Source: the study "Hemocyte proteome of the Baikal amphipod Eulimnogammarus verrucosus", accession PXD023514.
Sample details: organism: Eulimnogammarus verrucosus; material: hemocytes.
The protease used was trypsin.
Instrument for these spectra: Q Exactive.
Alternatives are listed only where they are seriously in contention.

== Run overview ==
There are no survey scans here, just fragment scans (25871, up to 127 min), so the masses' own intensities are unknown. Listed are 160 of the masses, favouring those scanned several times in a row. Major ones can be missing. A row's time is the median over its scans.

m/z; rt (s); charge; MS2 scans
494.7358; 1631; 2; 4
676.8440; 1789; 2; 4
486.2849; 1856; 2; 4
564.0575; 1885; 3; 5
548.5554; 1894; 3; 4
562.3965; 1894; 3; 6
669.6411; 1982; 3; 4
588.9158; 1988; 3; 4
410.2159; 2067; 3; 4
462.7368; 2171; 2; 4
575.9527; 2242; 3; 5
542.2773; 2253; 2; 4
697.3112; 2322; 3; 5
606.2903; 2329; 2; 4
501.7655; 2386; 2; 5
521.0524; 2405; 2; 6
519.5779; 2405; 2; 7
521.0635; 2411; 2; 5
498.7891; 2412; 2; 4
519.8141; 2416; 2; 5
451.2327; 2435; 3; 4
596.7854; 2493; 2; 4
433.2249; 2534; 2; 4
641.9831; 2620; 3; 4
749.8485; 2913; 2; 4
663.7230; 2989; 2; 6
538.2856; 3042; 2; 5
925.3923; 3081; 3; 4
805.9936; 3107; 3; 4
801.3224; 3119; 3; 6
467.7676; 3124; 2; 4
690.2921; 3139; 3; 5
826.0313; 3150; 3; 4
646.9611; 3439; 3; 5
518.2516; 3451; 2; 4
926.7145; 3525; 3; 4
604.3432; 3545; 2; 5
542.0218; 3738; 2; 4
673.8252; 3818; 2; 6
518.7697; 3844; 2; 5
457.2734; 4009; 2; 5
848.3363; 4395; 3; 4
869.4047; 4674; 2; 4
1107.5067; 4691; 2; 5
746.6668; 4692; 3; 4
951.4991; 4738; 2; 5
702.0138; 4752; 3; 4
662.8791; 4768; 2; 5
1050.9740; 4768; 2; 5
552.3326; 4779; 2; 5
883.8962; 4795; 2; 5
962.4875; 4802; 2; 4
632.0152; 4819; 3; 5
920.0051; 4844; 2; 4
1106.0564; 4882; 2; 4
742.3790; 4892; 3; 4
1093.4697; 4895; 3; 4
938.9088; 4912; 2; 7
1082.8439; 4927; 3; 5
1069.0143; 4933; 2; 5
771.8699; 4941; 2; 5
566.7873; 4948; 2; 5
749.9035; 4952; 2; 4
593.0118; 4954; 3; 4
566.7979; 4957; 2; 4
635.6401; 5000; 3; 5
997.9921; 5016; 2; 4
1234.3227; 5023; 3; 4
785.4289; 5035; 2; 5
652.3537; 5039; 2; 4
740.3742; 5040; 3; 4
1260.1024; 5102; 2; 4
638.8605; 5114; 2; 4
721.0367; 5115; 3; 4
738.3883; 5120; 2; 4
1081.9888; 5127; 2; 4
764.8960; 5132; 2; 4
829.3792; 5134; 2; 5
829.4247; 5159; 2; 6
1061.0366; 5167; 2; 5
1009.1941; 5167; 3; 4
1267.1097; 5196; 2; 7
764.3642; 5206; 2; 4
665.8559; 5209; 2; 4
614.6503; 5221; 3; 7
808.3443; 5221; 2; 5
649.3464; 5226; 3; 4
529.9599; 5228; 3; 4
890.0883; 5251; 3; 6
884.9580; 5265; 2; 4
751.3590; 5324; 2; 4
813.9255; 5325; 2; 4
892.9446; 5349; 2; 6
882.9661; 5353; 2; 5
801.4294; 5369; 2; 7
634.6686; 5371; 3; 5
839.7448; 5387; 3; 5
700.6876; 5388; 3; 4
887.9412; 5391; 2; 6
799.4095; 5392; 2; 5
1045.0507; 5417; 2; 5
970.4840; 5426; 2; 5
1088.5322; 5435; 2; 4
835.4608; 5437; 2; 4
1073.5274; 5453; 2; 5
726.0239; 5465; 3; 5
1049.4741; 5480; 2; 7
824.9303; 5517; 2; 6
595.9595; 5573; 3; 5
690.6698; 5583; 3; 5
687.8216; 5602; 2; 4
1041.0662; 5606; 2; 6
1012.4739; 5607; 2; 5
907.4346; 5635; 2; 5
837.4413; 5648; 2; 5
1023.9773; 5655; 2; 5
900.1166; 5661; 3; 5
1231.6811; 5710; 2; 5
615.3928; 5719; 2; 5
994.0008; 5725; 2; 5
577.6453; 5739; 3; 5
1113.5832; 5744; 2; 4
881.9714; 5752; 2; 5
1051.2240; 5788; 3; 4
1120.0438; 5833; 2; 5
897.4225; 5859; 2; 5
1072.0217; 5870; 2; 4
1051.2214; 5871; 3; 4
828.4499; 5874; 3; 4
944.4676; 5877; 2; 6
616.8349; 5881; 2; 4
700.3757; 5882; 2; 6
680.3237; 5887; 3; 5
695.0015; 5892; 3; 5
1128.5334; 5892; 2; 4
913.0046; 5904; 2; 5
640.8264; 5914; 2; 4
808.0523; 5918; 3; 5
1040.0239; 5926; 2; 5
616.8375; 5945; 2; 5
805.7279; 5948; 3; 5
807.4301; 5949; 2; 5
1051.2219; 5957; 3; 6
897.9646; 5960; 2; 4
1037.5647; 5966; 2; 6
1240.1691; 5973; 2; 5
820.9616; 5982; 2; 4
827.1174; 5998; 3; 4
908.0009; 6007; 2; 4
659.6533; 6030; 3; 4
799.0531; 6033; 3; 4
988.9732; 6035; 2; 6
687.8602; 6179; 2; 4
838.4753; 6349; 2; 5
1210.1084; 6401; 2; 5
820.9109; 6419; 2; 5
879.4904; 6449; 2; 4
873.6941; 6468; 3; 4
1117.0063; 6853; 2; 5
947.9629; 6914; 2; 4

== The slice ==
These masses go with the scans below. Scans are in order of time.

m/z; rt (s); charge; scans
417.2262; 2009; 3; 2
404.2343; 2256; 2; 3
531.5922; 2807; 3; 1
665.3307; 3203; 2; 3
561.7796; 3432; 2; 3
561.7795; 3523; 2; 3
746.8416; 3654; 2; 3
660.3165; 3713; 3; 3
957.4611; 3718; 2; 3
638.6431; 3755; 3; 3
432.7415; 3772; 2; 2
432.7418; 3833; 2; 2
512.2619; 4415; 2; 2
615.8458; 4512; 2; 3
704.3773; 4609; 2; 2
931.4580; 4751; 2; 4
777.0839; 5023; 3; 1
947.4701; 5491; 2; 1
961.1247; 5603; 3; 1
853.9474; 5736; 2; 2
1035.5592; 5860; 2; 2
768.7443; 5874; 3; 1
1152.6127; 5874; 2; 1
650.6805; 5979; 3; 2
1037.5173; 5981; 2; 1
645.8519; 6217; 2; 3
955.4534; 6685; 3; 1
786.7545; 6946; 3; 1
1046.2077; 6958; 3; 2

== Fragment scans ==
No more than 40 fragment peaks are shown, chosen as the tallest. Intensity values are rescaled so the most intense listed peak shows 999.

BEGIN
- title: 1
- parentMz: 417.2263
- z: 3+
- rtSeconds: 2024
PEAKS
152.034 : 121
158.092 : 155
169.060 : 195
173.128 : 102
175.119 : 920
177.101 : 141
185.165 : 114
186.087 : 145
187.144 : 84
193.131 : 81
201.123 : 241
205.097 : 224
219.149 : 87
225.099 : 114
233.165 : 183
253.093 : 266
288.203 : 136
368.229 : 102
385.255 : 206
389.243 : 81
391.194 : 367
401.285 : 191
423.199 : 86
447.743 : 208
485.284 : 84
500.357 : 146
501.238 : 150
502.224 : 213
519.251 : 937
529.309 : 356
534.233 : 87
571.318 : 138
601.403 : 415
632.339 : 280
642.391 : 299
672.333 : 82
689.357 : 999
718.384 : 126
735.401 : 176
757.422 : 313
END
Possible identities:
1. GQAVHDIGSPIR (99%)
Interpreted peaks: 175.119 [y1 +R]; 288.203 [y2 +I]; 385.255 [y3 +P]; 193.131 [y3^2]; 529.309 [y5 +GS]; 642.391 [y6 +I]; 757.422 [y7 +D]; 447.743 [y8^2 +H]; 186.087 [b2 +GQ]; 368.229 [y3-NH3]; 169.060 [b2-NH3]; 158.092 [a2]; 423.199 [int(AVHD)]

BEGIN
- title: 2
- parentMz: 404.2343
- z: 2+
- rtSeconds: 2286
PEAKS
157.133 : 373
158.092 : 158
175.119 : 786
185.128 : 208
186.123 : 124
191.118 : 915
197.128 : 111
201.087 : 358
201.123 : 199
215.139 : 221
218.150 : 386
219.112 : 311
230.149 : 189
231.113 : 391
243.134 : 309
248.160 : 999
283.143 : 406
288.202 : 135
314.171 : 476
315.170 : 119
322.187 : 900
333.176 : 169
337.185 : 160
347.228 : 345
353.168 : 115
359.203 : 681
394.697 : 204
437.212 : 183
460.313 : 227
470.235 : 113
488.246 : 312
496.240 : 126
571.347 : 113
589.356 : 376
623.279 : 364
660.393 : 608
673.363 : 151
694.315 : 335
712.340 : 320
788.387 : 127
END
Possible identities:
1. FAELVTK (98%)
Interpreted peaks: 248.160 [y2 +TK]; 347.228 [y3 +V]; 460.313 [y4 +L]; 589.356 [y5 +E]; 660.393 [y6 +A]; 219.112 [b2 +FA]; 230.149 [y2-H2O]; 571.347 [y5-H2O]; 322.187 [y6-NH3^2]; 191.118 [a2]; 314.171 [int(AEL)]

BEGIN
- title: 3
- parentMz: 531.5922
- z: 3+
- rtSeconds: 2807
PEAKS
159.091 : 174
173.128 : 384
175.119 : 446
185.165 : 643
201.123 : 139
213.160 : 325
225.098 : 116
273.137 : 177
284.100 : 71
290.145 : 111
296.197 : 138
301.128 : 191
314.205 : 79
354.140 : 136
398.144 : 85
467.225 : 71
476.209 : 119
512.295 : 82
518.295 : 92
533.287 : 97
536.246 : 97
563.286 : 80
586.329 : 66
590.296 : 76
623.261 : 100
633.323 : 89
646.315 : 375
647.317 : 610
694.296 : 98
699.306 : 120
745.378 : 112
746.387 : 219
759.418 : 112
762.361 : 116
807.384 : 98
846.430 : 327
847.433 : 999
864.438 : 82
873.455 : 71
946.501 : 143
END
Possible identities:
1. SHEISYIEDSGQVK at M+1 (90%)
Interpreted peaks: 518.295 [y5]; 633.323 [y6 +D]; 762.361 [y7 +E]; 563.286 [y10^2 +SYI]; 225.098 [b2 +SH]; 354.140 [b3 +E]; 467.225 [b4 +I]; 536.246 [b5-H2O]; 699.306 [b6-H2O]

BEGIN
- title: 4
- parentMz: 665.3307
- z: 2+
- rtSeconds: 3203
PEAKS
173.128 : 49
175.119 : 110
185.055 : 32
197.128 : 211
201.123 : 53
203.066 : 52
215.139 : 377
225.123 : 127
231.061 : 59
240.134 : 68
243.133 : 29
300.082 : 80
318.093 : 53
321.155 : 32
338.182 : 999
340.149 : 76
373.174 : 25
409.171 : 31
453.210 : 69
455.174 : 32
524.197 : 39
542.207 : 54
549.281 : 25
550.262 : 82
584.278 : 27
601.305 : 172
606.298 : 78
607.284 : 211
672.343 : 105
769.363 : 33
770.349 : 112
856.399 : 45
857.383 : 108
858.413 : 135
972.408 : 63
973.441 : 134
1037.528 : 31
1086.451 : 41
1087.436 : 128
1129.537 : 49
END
Possible identities:
1. VTGVDWAPNTNR (99%)
Interpreted peaks: 175.119 [y1 +R]; 601.305 [y5]; 672.343 [y6 +A]; 973.441 [y8 +DW]; 1129.537 [y10 +GV]; 201.123 [b2 +VT]; 584.278 [y5-NH3]; 607.284 [y11-NH3^2]; 240.134 [b3-H2O]; 173.128 [a2]; 373.174 [int(TGVD)]

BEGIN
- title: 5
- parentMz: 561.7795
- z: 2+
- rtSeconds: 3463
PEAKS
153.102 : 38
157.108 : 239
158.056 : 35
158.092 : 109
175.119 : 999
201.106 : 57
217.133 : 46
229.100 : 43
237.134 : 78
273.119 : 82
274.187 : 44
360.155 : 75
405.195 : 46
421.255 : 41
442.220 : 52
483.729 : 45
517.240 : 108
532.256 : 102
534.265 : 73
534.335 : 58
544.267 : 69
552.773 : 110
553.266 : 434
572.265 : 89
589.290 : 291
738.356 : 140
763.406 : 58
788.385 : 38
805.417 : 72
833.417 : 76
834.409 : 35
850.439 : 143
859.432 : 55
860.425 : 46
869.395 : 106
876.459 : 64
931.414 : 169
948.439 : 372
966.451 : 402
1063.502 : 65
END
Possible identities:
1. RPMGFPFDR (99%)
Interpreted peaks: 175.119 [y1 +R]; 534.265 [y4 +PFD]; 738.356 [y6 +GF]; 869.395 [y7 +M]; 966.451 [y8 +P]; 483.729 [y8^2]; 442.220 [b4]; 589.290 [b5 +F]; 833.417 [b7 +PF]; 948.439 [b8 +D]; 157.108 [y1-H2O]; 158.092 [y1-NH3]; 273.119 [y2-NH3]; 517.240 [y4-NH3]; 237.134 [b2-NH3]; 572.265 [b5-NH3]; 931.414 [b8-NH3]; 805.417 [a7]; 552.773 [parent-H2O^2]; 553.266 [parent-NH3^2]; 201.106 [int(PM-CO)]; 229.100 [int(PM)]; 360.155 [int(PFD)]

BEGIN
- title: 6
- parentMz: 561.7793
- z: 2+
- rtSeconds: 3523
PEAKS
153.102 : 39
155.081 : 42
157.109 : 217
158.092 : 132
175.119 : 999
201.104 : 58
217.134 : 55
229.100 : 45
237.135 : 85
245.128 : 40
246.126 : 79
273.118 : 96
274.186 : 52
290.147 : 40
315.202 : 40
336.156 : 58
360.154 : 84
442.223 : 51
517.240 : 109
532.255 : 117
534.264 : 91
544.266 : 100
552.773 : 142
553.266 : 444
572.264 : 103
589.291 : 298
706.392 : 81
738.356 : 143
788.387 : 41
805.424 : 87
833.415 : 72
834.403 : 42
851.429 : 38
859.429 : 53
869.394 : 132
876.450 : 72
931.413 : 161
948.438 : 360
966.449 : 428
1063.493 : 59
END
The same precursor as scan 5. Shared peaks include that scan's b5, b7, b8, y1, y4, y6, y7 and y8.
Possible identities:
1. RPMGFPFDR (99%)
Interpreted peaks: 175.119 [y1 +R]; 290.147 [y2 +D]; 534.264 [y4 +PF]; 738.356 [y6 +GF]; 869.394 [y7 +M]; 966.449 [y8 +P]; 442.223 [b4]; 589.291 [b5 +F]; 833.415 [b7 +PF]; 948.438 [b8 +D]; 157.109 [y1-H2O]; 158.092 [y1-NH3]; 273.118 [y2-NH3]; 517.240 [y4-NH3]; 237.135 [b2-NH3]; 572.264 [b5-NH3]; 931.413 [b8-NH3]; 552.773 [parent-H2O^2]; 553.266 [parent-NH3^2]; 201.104 [int(PM-CO)]; 217.134 [int(FP-CO)]; 229.100 [int(PM)]; 245.128 [int(FP)]; 360.154 [int(PFD)]

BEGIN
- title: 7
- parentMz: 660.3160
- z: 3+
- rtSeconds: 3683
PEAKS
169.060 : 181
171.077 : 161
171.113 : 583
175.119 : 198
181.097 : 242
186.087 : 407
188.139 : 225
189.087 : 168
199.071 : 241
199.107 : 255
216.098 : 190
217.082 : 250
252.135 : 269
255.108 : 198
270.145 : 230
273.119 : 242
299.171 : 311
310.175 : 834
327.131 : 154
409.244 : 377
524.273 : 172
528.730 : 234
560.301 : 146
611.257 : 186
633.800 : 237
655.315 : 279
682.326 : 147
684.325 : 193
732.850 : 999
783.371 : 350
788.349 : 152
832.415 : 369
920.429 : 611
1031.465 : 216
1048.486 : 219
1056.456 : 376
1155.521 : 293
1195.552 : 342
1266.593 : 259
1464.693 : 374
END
Possible identities:
1. LGQSEPTAFQHQMDVYK (99%)
Interpreted peaks: 310.175 [y2 +YK]; 409.244 [y3 +V]; 524.273 [y4 +D]; 655.315 [y5 +M]; 783.371 [y6 +Q]; 920.429 [y7 +H]; 1048.486 [y8 +Q]; 1195.552 [y9 +F]; 1266.593 [y10 +A]; 633.800 [y10^2]; 684.325 [y11^2 +T]; 1464.693 [y12 +P]; 732.850 [y12^2]; 171.113 [b2 +LG]; 299.171 [b3 +Q]; 1031.465 [y8-NH3]; 181.097 [int(PT-H2O)]; 186.087 [int(GQ)]; 189.087 [int(SE-CO)]; 199.071 [int(SE-H2O)]; 199.107 [int(PT)]; 216.098 [int(QS)]; 217.082 [int(SE)]; 252.135 [int(PTA-H2O)]; 255.108 [int(GQS-H2O)]; 270.145 [int(PTA)]; 273.119 [int(GQS)]; 682.326 [int(PTAFQH)]

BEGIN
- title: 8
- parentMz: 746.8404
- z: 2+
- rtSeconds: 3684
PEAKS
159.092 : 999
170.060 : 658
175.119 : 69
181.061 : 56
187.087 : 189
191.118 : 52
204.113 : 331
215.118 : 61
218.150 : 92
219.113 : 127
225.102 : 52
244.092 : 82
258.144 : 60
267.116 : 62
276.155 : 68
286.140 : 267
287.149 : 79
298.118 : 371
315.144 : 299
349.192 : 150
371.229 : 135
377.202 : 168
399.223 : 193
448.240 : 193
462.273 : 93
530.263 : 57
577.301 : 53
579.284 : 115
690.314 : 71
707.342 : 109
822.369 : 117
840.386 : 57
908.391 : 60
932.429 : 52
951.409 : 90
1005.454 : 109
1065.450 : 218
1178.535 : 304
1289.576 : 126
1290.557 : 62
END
Possible identities:
1. WQLNEDQMATEK (99%)
Interpreted peaks: 276.155 [y2 +EK]; 377.202 [y3 +T]; 448.240 [y4 +A]; 579.284 [y5 +M]; 707.342 [y6 +Q]; 822.369 [y7 +D]; 951.409 [y8 +E]; 1065.450 [y9 +N]; 1178.535 [y10 +L]; 315.144 [b2 +WQ]; 258.144 [y2-H2O]; 690.314 [y6-NH3]; 1289.576 [y11-NH3]; 298.118 [b2-NH3]; 287.149 [a2]; 244.092 [int(NE)]; 159.092 [imm(W)]

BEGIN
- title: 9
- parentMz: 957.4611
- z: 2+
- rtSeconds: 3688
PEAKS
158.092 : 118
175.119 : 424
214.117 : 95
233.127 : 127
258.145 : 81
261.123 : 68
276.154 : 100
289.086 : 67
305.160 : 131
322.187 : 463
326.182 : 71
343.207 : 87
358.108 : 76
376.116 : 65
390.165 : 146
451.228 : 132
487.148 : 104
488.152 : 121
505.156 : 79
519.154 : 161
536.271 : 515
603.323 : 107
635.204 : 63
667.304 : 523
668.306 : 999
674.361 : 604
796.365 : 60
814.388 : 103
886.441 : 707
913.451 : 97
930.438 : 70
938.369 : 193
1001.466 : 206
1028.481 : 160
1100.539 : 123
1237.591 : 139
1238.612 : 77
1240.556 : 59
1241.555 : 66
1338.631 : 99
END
Possible identities:
1. GGVASGFTHVDPDAPYPAR (99%)
Interpreted peaks: 175.119 [y1 +R]; 343.207 [y3 +PA]; 603.323 [y5 +PY]; 674.361 [y6 +A]; 886.441 [y8 +PD]; 1001.466 [y9 +D]; 1100.539 [y10 +V]; 1237.591 [y11 +H]; 1338.631 [y12 +T]; 214.117 [b3 +GGV]; 814.388 [b9]; 913.451 [b10 +V]; 1028.481 [b11 +D]; 1240.556 [b13 +PD]; 158.092 [y1-NH3]; 326.182 [y3-NH3]; 796.365 [b9-H2O]; 233.127 [int(PY-CO)]; 258.145 [int(VAS)]; 261.123 [int(PY)]; 1241.555 [b13 iso1]

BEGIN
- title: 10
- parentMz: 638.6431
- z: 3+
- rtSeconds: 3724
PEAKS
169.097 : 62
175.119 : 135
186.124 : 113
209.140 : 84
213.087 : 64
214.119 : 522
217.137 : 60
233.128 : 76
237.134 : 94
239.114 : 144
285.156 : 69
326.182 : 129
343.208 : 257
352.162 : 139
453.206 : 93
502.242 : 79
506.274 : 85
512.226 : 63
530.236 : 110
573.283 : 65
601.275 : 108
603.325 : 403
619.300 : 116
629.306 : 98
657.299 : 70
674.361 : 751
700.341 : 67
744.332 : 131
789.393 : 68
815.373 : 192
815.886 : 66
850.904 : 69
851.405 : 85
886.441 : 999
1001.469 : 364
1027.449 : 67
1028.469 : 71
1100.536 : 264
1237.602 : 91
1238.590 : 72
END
The same neutral mass as scan 9, at another charge. Recurring here: that scan's y1, y3, y5, y6, y8, y9, y10 and y11.
Possible identities:
1. GGVASGFTHVDPDAPYPAR (99%)
Interpreted peaks: 175.119 [y1 +R]; 343.208 [y3 +PA]; 506.274 [y4 +Y]; 603.325 [y5 +P]; 674.361 [y6 +A]; 789.393 [y7 +D]; 886.441 [y8 +P]; 1001.469 [y9 +D]; 1100.536 [y10 +V]; 1237.602 [y11 +H]; 619.300 [y11^2]; 850.904 [y16^2]; 214.119 [b3 +GGV]; 285.156 [b4 +A]; 326.182 [y3-NH3]; 186.124 [a3]; 169.097 [int(AP)]; 209.140 [int(HV-CO)]; 213.087 [int(DP)]; 237.134 [int(HV)]; 239.114 [int(TH)]; 352.162 [int(HVD)]; 453.206 [int(THVD)]; 851.405 [y16^2 iso1]

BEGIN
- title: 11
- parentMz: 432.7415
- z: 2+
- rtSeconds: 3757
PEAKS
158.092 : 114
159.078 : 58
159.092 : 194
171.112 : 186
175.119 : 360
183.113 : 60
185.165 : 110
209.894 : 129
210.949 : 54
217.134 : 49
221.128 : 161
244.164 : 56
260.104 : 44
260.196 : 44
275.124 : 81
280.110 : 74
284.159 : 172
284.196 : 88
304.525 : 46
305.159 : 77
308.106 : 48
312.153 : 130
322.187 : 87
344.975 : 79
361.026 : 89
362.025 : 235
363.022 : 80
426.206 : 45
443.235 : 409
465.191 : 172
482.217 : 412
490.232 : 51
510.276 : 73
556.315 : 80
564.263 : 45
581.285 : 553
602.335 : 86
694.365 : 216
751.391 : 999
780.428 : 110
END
Possible identities:
1. LGLVC[Carbamidomethyl]FR (99%)
Interpreted peaks: 175.119 [y1 +R]; 322.187 [y2 +F]; 482.217 [y3 +C[Carbamidomethyl]]; 581.285 [y4 +V]; 694.365 [y5 +L]; 751.391 [y6 +G]; 171.112 [b2 +LG]; 284.196 [b3 +L]; 158.092 [y1-NH3]; 305.159 [y2-NH3]; 465.191 [y3-NH3]; 564.263 [y4-NH3]; 260.104 [int(VC[Carbamidomethyl])]; 280.110 [int(C[Carbamidomethyl]F-CO)]; 308.106 [int(C[Carbamidomethyl]F)]

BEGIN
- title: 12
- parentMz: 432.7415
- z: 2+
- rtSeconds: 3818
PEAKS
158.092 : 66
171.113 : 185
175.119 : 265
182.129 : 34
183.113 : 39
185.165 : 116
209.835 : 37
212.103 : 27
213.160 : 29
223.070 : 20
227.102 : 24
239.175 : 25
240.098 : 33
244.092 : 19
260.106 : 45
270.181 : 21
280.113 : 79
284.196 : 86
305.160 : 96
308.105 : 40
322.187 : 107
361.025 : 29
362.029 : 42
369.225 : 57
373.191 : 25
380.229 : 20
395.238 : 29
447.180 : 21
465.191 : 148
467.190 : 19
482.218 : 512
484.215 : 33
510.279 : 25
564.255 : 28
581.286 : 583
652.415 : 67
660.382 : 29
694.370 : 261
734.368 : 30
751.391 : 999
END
Same precursor as scan 11. Recurring here: that scan's b2, b3, y1, y2, y3, y4, y5 and y6.
Possible identities:
1. LGLVC[Carbamidomethyl]FR (99%)
Interpreted peaks: 175.119 [y1 +R]; 322.187 [y2 +F]; 482.218 [y3 +C[Carbamidomethyl]]; 581.286 [y4 +V]; 694.370 [y5 +L]; 751.391 [y6 +G]; 171.113 [b2 +LG]; 284.196 [b3 +L]; 158.092 [y1-NH3]; 305.160 [y2-NH3]; 465.191 [y3-NH3]; 564.255 [y4-NH3]; 734.368 [y6-NH3]; 185.165 [int(LV-CO)]; 213.160 [int(LV)]; 260.106 [int(VC[Carbamidomethyl])]; 270.181 [int(GLV)]; 280.113 [int(C[Carbamidomethyl]F-CO)]; 308.105 [int(C[Carbamidomethyl]F)]; 373.191 [int(LVC[Carbamidomethyl])]

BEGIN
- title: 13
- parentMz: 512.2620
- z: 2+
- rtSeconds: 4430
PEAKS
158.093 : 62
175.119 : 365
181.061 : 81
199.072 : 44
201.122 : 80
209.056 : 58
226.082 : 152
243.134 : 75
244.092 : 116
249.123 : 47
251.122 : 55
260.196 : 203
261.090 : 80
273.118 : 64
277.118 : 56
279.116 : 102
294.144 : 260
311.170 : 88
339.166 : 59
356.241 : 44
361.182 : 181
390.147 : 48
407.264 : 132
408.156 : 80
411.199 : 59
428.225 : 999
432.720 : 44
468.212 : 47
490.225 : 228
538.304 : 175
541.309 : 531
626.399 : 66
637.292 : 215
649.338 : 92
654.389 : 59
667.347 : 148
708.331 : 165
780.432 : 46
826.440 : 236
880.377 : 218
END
Possible identities:
1. ENIEMFLK (99%)
Interpreted peaks: 260.196 [y2 +LK]; 407.264 [y3 +F]; 538.304 [y4 +M]; 667.347 [y5 +E]; 780.432 [y6 +I]; 244.092 [b2 +EN]; 649.338 [y5-H2O]; 226.082 [b2-H2O]; 339.166 [b3-H2O]; 468.212 [b4-H2O]

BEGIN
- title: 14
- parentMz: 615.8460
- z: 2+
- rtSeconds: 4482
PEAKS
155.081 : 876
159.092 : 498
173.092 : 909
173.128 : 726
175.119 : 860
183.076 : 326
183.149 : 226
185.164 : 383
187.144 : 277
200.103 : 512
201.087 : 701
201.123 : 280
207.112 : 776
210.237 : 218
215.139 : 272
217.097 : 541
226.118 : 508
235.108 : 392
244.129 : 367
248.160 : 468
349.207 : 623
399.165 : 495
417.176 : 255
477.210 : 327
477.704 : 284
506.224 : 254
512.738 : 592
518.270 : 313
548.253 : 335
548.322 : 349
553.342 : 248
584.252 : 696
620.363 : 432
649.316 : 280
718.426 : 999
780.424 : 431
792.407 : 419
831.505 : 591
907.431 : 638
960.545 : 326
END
Possible identities:
1. AGAAELGLPLYR (99%)
Interpreted peaks: 175.119 [y1 +R]; 548.322 [y4 +PLY]; 718.426 [y6 +GL]; 831.505 [y7 +L]; 960.545 [y8 +E]; 200.103 [b3 +AGA]; 780.424 [b9]

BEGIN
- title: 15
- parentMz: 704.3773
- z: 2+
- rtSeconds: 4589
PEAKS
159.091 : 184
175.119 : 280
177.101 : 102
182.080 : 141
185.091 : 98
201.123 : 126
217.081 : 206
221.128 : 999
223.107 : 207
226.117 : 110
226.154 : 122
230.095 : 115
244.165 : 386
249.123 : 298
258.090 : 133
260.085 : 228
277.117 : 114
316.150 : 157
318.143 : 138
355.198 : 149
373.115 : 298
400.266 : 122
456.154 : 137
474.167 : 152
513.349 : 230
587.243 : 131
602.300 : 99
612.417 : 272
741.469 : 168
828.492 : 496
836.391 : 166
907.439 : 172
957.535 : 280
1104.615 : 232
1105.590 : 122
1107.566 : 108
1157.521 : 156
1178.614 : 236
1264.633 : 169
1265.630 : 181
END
Possible identities:
1. TKADDLETVLFR (90%)
Interpreted peaks: 175.119 [y1 +R]; 1107.566 [y9]; 1178.614 [y10 +A]

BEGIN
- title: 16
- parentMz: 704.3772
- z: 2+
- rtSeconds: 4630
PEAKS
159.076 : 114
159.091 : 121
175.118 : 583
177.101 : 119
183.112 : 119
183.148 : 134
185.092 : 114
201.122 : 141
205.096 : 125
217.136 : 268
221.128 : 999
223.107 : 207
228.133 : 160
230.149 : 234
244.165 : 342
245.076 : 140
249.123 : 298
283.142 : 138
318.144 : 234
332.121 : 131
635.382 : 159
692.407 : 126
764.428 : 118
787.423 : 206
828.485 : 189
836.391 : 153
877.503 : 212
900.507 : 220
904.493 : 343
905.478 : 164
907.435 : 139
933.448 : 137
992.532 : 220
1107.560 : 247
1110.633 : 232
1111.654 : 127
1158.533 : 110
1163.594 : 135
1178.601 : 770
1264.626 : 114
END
Same precursor as scan 15. Shared peaks include scan 15's y1, y9 and y10.
Possible identities:
1. TKADDLETVLFR (99%)
Interpreted peaks: 175.118 [y1 +R]; 635.382 [y5]; 764.428 [y6 +E]; 877.503 [y7 +L]; 992.532 [y8 +D]; 1107.560 [y9 +D]; 1178.601 [y10 +A]; 230.149 [b2 +TK]

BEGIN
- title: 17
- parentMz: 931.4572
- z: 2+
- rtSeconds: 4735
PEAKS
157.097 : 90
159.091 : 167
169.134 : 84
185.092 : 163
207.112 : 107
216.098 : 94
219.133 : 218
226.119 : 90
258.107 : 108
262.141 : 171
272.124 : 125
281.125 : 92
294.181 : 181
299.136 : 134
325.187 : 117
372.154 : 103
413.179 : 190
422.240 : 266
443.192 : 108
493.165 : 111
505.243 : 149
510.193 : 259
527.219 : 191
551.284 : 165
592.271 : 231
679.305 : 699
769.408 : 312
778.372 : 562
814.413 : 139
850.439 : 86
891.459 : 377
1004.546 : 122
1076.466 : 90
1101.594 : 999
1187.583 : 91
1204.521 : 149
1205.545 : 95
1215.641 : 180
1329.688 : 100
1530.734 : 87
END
Possible identities:
1. FSPSNNNPIIVSSGWDK (99%)
Interpreted peaks: 262.141 [y2 +DK]; 505.243 [y4 +GW]; 592.271 [y5 +S]; 679.305 [y6 +S]; 778.372 [y7 +V]; 891.459 [y8 +I]; 1004.546 [y9 +I]; 1101.594 [y10 +P]; 1215.641 [y11 +N]; 1329.688 [y12 +N]; 1530.734 [y14 +SN]; 814.413 [y15^2 +P]; 207.112 [a2]; 157.097 [int(SP-CO)]; 185.092 [int(SP)]; 272.124 [int(SPS)]; 281.125 [int(PSN-H2O)]; 299.136 [int(PSN)]; 325.187 [int(NPI)]; 413.179 [int(PSNN)]; 527.219 [int(PSNNN)]; 159.091 [imm(W)]

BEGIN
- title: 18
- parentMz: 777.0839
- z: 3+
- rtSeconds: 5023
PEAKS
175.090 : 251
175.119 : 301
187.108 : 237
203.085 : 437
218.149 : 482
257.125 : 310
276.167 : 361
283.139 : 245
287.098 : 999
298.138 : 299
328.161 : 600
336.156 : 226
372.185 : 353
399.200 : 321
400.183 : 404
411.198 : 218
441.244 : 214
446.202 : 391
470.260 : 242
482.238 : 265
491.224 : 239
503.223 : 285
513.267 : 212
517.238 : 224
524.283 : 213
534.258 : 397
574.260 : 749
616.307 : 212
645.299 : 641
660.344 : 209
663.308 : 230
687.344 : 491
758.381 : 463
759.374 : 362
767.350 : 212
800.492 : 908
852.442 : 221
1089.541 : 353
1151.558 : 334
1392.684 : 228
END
Possible identities:
1. DGNILLHEMQIQHPTASLIAK (90%)
Interpreted peaks: 218.149 [y2 +AK]; 800.492 [y8]; 852.442 [y15^2]; 287.098 [b3 +DGN]; 400.183 [b4 +I]; 513.267 [b5 +L]; 1151.558 [b10]; 1392.684 [b12 +IQ]; 372.185 [a4]; 470.260 [int(PTASL)]

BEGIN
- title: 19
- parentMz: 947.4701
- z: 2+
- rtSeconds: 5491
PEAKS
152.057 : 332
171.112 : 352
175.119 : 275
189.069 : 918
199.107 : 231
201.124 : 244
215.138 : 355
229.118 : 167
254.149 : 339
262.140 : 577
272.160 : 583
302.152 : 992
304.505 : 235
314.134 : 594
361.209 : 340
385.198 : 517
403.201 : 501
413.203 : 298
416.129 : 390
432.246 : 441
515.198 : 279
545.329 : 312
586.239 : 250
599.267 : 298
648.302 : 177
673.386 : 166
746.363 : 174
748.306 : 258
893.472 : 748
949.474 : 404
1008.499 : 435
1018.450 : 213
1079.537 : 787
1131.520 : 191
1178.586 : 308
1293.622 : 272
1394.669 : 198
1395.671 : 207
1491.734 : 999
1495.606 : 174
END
Possible identities:
1. MGLTPTDVADGYQLAVDK (99%)
Interpreted peaks: 262.140 [y2 +DK]; 361.209 [y3 +V]; 432.246 [y4 +A]; 545.329 [y5 +L]; 673.386 [y6 +Q]; 893.472 [y8 +GY]; 1008.499 [y9 +D]; 1079.537 [y10 +A]; 1293.622 [y12 +DV]; 1394.669 [y13 +T]; 1491.734 [y14 +P]; 746.363 [y14^2]; 189.069 [b2 +MG]; 302.152 [b3 +L]; 403.201 [b4 +T]; 171.112 [int(GL)]; 199.107 [int(TP)]; 215.138 [int(LT)]; 254.149 [int(GLT-H2O)]; 272.160 [int(GLT)]; 314.134 [int(PTD)]; 413.203 [int(PTDV)]; 599.267 [int(PTDVAD)]; 1395.671 [y13 iso1]

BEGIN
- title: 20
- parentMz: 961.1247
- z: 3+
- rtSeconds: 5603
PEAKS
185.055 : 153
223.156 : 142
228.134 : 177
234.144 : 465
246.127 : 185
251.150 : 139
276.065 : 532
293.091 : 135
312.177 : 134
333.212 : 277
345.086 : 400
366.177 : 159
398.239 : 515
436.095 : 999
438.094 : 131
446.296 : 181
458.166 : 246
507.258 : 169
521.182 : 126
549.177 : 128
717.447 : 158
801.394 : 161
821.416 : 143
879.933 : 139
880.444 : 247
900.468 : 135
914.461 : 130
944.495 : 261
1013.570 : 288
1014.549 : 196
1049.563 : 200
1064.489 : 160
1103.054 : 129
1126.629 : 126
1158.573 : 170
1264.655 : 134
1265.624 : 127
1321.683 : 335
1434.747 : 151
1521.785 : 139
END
Possible identities:
1. C[Carbamidomethyl]DC[Carbamidomethyl]LQGFQLTHSLGGGTGSGMGTLIVSK (50%)
2. C[Carbamidomethyl]DC[Carbamidomethyl]LQGFQLTHSLGGGTGSGMGTLLVSK (50%)
I/L variants: identical fragment masses.
Interpreted peaks, assuming the first: 234.144 [y2 +SK]; 333.212 [y3 +V]; 446.296 [y4 +I]; 717.447 [y7 +GTL]; 1049.563 [y11]; 1264.655 [y14 +GGT]; 1321.683 [y15 +G]; 1434.747 [y16 +L]; 1521.785 [y17 +S]; 880.444 [y19^2 +TH]; 1103.054 [y23^2]; 276.065 [b2 +C[Carbamidomethyl]D]; 436.095 [b3 +C[Carbamidomethyl]]; 549.177 [b4 +L]; 821.416 [y18-NH3^2]; 1158.573 [y24-NH3^2]; 521.182 [a4]; 228.134 [int(LGG)]

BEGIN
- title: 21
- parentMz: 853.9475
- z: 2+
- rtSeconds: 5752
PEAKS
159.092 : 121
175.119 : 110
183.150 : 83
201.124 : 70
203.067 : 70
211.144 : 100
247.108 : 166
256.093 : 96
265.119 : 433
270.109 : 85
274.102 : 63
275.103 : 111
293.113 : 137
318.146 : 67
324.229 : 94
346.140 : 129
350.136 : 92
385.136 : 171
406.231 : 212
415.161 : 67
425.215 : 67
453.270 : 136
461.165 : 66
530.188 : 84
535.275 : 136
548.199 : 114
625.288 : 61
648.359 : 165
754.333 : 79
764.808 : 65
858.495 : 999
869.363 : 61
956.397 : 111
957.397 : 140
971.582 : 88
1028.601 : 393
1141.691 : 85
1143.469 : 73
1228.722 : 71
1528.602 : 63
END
Possible identities:
1. EYADSLGIPILETSAK (99%)
Interpreted peaks: 406.231 [y4]; 535.275 [y5 +E]; 648.359 [y6 +L]; 858.495 [y8 +PI]; 971.582 [y9 +I]; 1028.601 [y10 +G]; 1141.691 [y11 +L]; 1228.722 [y12 +S]; 293.113 [b2 +EY]; 201.124 [y2-NH3]; 275.103 [b2-H2O]; 346.140 [b3-H2O]; 461.165 [b4-H2O]; 548.199 [b5-H2O]; 265.119 [a2]; 183.150 [int(IP-CO)]; 203.067 [int(DS)]; 211.144 [int(IP)]; 256.093 [int(ADS-H2O)]; 274.102 [int(ADS)]; 324.229 [int(IPI)]; 350.136 [int(YAD)]; 453.270 [int(PILE)]

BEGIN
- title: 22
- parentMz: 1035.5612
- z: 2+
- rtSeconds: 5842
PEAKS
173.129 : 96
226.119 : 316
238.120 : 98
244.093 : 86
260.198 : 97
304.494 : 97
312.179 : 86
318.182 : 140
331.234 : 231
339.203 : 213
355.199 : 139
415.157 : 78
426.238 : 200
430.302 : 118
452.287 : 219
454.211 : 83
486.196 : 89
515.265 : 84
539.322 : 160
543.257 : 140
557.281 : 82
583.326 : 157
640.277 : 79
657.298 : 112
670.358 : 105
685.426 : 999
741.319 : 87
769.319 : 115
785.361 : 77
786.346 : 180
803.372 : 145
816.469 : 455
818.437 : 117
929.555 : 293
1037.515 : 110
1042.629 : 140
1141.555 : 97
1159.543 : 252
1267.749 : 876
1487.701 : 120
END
Possible identities:
1. LGFAGNNEPQIIMPSAVAIK (90%)
Interpreted peaks: 260.198 [y2 +IK]; 331.234 [y3 +A]; 430.302 [y4 +V]; 685.426 [y7 +PSA]; 816.469 [y8 +M]; 929.555 [y9 +I]; 1042.629 [y10 +I]; 1267.749 [y12 +PQ]; 318.182 [b3 +LGF]; 803.372 [b8]; 1141.555 [b11 +PQI]; 543.257 [b6-NH3]; 657.298 [b7-NH3]; 785.361 [b8-H2O]; 786.346 [b8-NH3]; 226.119 [int(PQ)]; 244.093 [int(NE)]; 339.203 [int(PQI)]; 355.199 [int(PSAV)]; 415.157 [int(GNNE)]; 426.238 [int(PSAVA)]; 452.287 [int(PQII)]; 539.322 [int(PSAVAI)]; 583.326 [int(PQIIM)]

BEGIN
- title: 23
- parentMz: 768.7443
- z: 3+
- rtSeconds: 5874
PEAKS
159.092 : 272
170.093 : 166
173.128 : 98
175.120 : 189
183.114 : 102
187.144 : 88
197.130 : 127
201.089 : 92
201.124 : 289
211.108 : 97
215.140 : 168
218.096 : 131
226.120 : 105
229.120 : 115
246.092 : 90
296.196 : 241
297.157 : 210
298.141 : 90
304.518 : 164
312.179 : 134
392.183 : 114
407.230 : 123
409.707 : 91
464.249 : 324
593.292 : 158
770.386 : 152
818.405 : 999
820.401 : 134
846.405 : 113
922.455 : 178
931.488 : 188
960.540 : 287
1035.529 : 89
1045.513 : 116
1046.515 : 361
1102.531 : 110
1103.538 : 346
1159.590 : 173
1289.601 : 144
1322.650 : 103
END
Possible identities:
1. LTVLTPAQSAYLDIPQEGPYK (90%)
Interpreted peaks: 407.230 [y3 +PYK]; 464.249 [y4 +G]; 593.292 [y5 +E]; 818.405 [y7 +PQ]; 409.707 [y7^2]; 931.488 [y8 +I]; 1046.515 [y9 +D]; 1159.590 [y10 +L]; 1322.650 [y11 +Y]; 215.140 [b2 +LT]; 197.130 [b2-H2O]; 296.196 [b3-H2O]; 187.144 [a2]; 173.128 [int(TV-CO)]; 183.114 [int(TV-H2O)]; 201.124 [int(TV)]; 226.120 [int(PQ)]; 229.120 [int(LD)]; 297.157 [int(PAQ)]; 392.183 [int(YLD)]

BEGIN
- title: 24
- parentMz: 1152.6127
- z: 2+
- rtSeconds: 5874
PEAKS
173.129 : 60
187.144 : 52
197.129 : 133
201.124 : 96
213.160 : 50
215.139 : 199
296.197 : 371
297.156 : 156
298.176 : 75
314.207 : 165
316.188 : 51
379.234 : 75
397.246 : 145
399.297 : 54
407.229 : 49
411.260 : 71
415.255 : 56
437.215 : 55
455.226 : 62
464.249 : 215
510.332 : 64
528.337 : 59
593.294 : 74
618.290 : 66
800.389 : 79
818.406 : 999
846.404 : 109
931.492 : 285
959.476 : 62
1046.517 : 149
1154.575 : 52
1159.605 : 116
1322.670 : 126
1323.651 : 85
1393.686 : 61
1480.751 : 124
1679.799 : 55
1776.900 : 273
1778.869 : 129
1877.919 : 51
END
The same neutral mass as scan 23, in a different charge state and at about the same time. Shared peaks include that scan's y3, y4, y5, y7, y8, y9, y10 and y11.
Possible identities:
1. LTVLTPAQSAYLDIPQEGPYK (99%)
Interpreted peaks: 407.229 [y3 +PYK]; 464.249 [y4 +G]; 593.294 [y5 +E]; 818.406 [y7 +PQ]; 931.492 [y8 +I]; 1046.517 [y9 +D]; 1159.605 [y10 +L]; 1322.670 [y11 +Y]; 1393.686 [y12 +A]; 1480.751 [y13 +S]; 1679.799 [y15 +AQ]; 1776.900 [y16 +P]; 1877.919 [y17 +T]; 215.139 [b2 +LT]; 314.207 [b3 +V]; 528.337 [b5 +LT]; 800.389 [y7-H2O]; 197.129 [b2-H2O]; 296.197 [b3-H2O]; 510.332 [b5-H2O]; 187.144 [a2]; 173.129 [int(TV-CO)]; 201.124 [int(TV)]; 213.160 [int(VL)]; 297.156 [int(PAQ)]; 411.260 [int(VLTP)]; 415.255 [int(TVLT)]; 455.226 [int(PAQSA)]; 618.290 [int(PAQSAY)]

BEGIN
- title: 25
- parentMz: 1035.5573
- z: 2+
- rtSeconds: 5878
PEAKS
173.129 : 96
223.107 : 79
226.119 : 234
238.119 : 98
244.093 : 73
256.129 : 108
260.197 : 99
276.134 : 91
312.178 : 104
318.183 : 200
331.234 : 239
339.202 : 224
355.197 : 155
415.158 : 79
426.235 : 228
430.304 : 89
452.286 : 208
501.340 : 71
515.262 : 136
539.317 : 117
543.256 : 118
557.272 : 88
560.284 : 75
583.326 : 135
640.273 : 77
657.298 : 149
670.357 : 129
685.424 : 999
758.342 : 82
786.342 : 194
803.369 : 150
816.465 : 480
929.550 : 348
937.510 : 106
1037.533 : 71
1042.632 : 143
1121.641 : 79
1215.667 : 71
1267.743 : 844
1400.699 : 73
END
Same precursor as scan 22. Recurring here: scan 22's y2, y3, y4, y7, y8, y9, y10 and y12.
Possible identities:
1. LGFAGNNEPQIIMPSAVAIK (99%)
Interpreted peaks: 260.197 [y2 +IK]; 331.234 [y3 +A]; 430.304 [y4 +V]; 501.340 [y5 +A]; 685.424 [y7 +PS]; 816.465 [y8 +M]; 929.550 [y9 +I]; 1042.632 [y10 +I]; 1267.743 [y12 +PQ]; 318.183 [b3 +LGF]; 560.284 [b6 +AGN]; 803.369 [b8 +NE]; 543.256 [b6-NH3]; 657.298 [b7-NH3]; 786.342 [b8-NH3]; 226.119 [int(PQ)]; 238.119 [int(PSA-H2O)]; 244.093 [int(NE)]; 256.129 [int(PSA)]; 276.134 [int(GFA)]; 339.202 [int(PQI)]; 355.197 [int(PSAV)]; 415.158 [int(GNNE)]; 426.235 [int(PSAVA)]; 452.286 [int(PQII)]; 539.317 [int(PSAVAI)]; 583.326 [int(PQIIM)]

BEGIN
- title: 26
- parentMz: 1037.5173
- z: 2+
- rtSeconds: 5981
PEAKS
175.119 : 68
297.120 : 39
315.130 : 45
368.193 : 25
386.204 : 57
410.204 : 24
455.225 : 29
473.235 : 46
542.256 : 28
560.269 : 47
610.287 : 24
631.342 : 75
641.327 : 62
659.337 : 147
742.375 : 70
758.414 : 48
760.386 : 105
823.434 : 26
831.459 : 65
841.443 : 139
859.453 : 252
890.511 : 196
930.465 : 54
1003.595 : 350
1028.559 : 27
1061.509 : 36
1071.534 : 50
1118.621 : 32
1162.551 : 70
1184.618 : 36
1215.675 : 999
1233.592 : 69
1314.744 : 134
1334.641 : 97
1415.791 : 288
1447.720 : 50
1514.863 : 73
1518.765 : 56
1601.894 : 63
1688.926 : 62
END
Possible identities:
1. EANIQALTATMGDVNAAVER (99%)
Interpreted peaks: 175.119 [y1 +R]; 758.414 [y7]; 930.465 [y9 +GD]; 1061.509 [y10 +M]; 1162.551 [y11 +T]; 1233.592 [y12 +A]; 1334.641 [y13 +T]; 1447.720 [y14 +L]; 1518.765 [y15 +A]; 315.130 [b3 +EAN]; 841.443 [b8]; 386.204 [y3-NH3]; 297.120 [b3-H2O]; 410.204 [b4-H2O]; 610.287 [b6-NH3]; 823.434 [b8-H2O]

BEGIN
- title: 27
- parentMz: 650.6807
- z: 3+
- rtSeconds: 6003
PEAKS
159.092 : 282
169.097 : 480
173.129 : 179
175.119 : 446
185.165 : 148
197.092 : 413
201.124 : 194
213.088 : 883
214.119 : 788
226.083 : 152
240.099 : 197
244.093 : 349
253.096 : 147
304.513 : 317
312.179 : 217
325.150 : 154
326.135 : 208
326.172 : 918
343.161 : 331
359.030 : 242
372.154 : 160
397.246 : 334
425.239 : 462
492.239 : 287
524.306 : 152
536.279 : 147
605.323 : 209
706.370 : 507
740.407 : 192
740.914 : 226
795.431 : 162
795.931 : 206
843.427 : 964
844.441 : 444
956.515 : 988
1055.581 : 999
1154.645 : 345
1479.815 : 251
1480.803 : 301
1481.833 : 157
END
Possible identities:
1. VNEQPDLVVLHTIWMR (99%)
Interpreted peaks: 175.119 [y1 +R]; 492.239 [y3 +WM]; 605.323 [y4 +I]; 706.370 [y5 +T]; 843.427 [y6 +H]; 956.515 [y7 +L]; 1055.581 [y8 +V]; 1154.645 [y9 +V]; 1479.815 [y12 +PDL]; 740.407 [y12^2]; 214.119 [b2 +VN]; 343.161 [b3 +E]; 795.431 [y13-H2O^2]; 795.931 [y13-NH3^2]; 197.092 [b2-NH3]; 325.150 [b3-H2O]; 326.135 [b3-NH3]; 213.088 [int(PD)]; 226.083 [int(NE-H2O)]; 244.093 [int(NE)]; 326.172 [int(PDL)]; 372.154 [int(NEQ)]; 425.239 [int(PDLV)]; 524.306 [int(PDLVV)]; 159.092 [imm(W)]; 740.914 [y12^2 iso1]

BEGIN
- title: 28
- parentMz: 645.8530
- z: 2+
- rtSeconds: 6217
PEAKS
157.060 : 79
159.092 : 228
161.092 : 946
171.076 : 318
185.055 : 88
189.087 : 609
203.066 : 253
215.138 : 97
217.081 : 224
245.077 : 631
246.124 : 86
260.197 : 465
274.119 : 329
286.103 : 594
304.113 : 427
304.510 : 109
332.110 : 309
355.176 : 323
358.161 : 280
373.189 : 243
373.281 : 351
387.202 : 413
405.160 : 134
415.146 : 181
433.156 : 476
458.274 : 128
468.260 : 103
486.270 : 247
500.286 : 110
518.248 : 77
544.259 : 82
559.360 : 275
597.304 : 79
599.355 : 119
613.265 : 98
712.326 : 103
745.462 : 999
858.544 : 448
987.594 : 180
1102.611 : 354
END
Possible identities:
1. TSDEIVSWLLK (99%)
Interpreted peaks: 260.197 [y2 +LK]; 373.281 [y3 +L]; 559.360 [y4 +W]; 745.462 [y6 +VS]; 858.544 [y7 +I]; 987.594 [y8 +E]; 1102.611 [y9 +D]; 189.087 [b2 +TS]; 304.113 [b3 +D]; 433.156 [b4 +E]; 171.076 [b2-H2O]; 286.103 [b3-H2O]; 415.146 [b4-H2O]; 161.092 [a2]; 405.160 [a4]; 185.055 [int(SD-H2O)]; 203.066 [int(SD)]; 217.081 [int(DE-CO)]; 245.077 [int(DE)]; 246.124 [int(SW-CO)]; 274.119 [int(SW)]; 332.110 [int(SDE)]; 355.176 [int(VSW-H2O)]; 358.161 [int(DEI)]; 373.189 [int(VSW)]; 387.202 [int(SWL)]; 486.270 [int(IVSW)]; 500.286 [int(SWLL)]; 159.092 [imm(W)]

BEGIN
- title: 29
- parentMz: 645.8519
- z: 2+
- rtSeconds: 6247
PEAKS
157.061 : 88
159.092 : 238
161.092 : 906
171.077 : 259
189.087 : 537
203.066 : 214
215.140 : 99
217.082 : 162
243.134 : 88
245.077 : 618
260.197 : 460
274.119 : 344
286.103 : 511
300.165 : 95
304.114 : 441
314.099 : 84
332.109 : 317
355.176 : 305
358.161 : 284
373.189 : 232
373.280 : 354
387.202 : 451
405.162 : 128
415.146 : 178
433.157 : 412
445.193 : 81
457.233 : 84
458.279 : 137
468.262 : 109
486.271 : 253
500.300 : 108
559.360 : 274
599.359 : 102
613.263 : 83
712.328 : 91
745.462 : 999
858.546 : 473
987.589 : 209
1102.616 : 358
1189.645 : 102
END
Same precursor as scan 28. Recurring here: scan 28's b4, y2, y3, y4, y6, y7, y8 and y9.
Possible identities:
1. TSDEIVSWLLK (99%)
Interpreted peaks: 260.197 [y2 +LK]; 373.280 [y3 +L]; 559.360 [y4 +W]; 745.462 [y6 +VS]; 858.546 [y7 +I]; 987.589 [y8 +E]; 1102.616 [y9 +D]; 1189.645 [y10 +S]; 189.087 [b2 +TS]; 304.114 [b3 +D]; 433.157 [b4 +E]; 171.077 [b2-H2O]; 286.103 [b3-H2O]; 415.146 [b4-H2O]; 161.092 [a2]; 405.162 [a4]; 203.066 [int(SD)]; 215.140 [int(EI-CO)]; 217.082 [int(DE-CO)]; 243.134 [int(EI)]; 245.077 [int(DE)]; 274.119 [int(SW)]; 314.099 [int(SDE-H2O)]; 332.109 [int(SDE)]; 355.176 [int(VSW-H2O)]; 358.161 [int(DEI)]; 373.189 [int(VSW)]; 387.202 [int(SWL)]; 445.193 [int(SDEI)]; 457.233 [int(DEIV)]; 486.271 [int(IVSW)]; 159.092 [imm(W)]

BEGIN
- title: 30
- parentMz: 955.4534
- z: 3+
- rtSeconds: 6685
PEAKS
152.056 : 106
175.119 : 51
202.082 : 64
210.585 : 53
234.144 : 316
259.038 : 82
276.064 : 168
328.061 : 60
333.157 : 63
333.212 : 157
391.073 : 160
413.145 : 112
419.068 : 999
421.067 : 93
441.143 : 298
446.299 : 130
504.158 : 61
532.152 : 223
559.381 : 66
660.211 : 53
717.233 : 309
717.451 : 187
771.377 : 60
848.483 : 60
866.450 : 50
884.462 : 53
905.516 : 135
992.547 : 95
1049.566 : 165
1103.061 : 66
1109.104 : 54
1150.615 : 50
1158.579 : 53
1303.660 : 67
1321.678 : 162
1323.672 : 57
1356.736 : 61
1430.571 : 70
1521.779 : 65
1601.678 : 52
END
Possible identities:
1. C[Pyro-carbamidomethyl]DC[Carbamidomethyl]LQGFQLTHSLGGGTGSGMGTLLVSK (55%)
2. C[Pyro-carbamidomethyl]DC[Carbamidomethyl]LQGFQLTHSLGGGTGSGMGTLIVSK (20%)
I/L variants: identical fragment masses.
Interpreted peaks, assuming the first: 234.144 [y2 +SK]; 333.212 [y3 +V]; 446.299 [y4 +L]; 559.381 [y5 +L]; 717.451 [y7 +GT]; 848.483 [y8 +M]; 905.516 [y9 +G]; 992.547 [y10 +S]; 1049.566 [y11 +G]; 1150.615 [y12 +T]; 1321.678 [y15 +GGG]; 1521.779 [y17 +SL]; 1103.061 [y23^2]; 1303.660 [y26^2 +C[Carbamidomethyl]LQ]; 259.038 [b2 +C[Pyro-carbamidomethyl]D]; 419.068 [b3 +C[Carbamidomethyl]]; 532.152 [b4 +L]; 660.211 [b5 +Q]; 717.233 [b6 +G]; 1430.571 [b12]; 1158.579 [y24-NH3^2]; 391.073 [a3]; 504.158 [a4]; 202.082 [int(GSG)]; 276.064 [int(DC[Carbamidomethyl])]; 333.157 [int(QGF)]

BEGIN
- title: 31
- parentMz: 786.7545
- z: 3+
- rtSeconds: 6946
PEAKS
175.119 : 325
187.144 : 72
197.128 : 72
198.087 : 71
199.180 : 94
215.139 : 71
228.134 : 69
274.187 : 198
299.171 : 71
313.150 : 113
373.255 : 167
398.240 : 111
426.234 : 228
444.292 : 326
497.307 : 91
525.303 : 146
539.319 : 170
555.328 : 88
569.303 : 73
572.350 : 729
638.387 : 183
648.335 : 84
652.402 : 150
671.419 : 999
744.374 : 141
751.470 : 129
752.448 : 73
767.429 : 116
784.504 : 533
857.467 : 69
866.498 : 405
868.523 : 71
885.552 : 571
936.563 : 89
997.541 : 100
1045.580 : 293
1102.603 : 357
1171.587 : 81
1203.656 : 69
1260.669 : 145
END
Possible identities: unknown

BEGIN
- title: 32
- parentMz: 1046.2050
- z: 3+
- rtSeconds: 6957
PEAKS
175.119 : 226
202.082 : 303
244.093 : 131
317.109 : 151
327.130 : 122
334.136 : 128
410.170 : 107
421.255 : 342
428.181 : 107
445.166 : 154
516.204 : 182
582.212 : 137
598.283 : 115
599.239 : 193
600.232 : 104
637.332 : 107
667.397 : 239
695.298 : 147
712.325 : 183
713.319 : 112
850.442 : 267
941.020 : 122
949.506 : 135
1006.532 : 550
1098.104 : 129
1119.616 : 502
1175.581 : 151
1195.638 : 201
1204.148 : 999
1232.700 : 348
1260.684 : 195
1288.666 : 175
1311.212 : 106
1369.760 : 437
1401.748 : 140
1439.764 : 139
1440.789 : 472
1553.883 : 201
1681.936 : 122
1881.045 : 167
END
Possible identities:
1. NSDQATLPDNTVAQQLAHLLGVNVTDFVR (99%)
Interpreted peaks: 175.119 [y1 +R]; 421.255 [y3 +FV]; 637.332 [y5 +TD]; 850.442 [y7 +NV]; 949.506 [y8 +V]; 1006.532 [y9 +G]; 1119.616 [y10 +L]; 1232.700 [y11 +L]; 1369.760 [y12 +H]; 1440.789 [y13 +A]; 1553.883 [y14 +L]; 1681.936 [y15 +Q]; 1881.045 [y17 +AQ]; 941.020 [y17^2]; 1098.104 [y20^2 +NTV]; 1204.148 [y22^2 +PD]; 1260.684 [y23^2 +L]; 1311.212 [y24^2 +T]; 202.082 [b2 +NS]; 317.109 [b3 +D]; 445.166 [b4 +Q]; 516.204 [b5 +A]; 1195.638 [y22-NH3^2]; 1401.748 [y26-H2O^2]; 599.239 [b6-H2O]; 600.232 [b6-NH3]; 712.325 [b7-H2O]; 244.093 [int(DQ)]; 327.130 [int(PDN)]; 428.181 [int(PDNT)]; 598.283 [int(PDNTVA)]

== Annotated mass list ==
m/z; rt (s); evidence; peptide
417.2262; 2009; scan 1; GQAVHDIGSPIR
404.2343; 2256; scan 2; FAELVTK
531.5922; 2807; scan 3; SHEISYIEDSGQVK at M+1
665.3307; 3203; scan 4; VTGVDWAPNTNR
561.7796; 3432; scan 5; RPMGFPFDR
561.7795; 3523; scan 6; RPMGFPFDR
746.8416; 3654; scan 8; WQLNEDQMATEK
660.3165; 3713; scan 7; LGQSEPTAFQHQMDVYK
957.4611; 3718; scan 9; GGVASGFTHVDPDAPYPAR
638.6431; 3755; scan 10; GGVASGFTHVDPDAPYPAR
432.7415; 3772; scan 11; LGLVC[Carbamidomethyl]FR
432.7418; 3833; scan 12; LGLVC[Carbamidomethyl]FR
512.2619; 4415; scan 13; ENIEMFLK
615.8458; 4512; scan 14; AGAAELGLPLYR
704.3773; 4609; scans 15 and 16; TKADDLETVLFR
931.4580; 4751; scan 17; FSPSNNNPIIVSSGWDK
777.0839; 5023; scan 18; DGNILLHEMQIQHPTASLIAK
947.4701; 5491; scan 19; MGLTPTDVADGYQLAVDK
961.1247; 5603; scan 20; C[Carbamidomethyl]DC[Carbamidomethyl]LQGFQLTHSLGGGTGSGMGTLIVSK (I or L uncertain)
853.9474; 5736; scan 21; EYADSLGIPILETSAK
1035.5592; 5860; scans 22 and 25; LGFAGNNEPQIIMPSAVAIK
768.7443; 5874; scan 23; LTVLTPAQSAYLDIPQEGPYK
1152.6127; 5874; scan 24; LTVLTPAQSAYLDIPQEGPYK
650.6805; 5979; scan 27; VNEQPDLVVLHTIWMR
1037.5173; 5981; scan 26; EANIQALTATMGDVNAAVER
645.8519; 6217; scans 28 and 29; TSDEIVSWLLK
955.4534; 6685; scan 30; C[Pyro-carbamidomethyl]DC[Carbamidomethyl]LQGFQLTHSLGGGTGSGMGTLLVSK (uncertain)
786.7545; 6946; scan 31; unassigned
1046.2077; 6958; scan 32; NSDQATLPDNTVAQQLAHLLGVNVTDFVR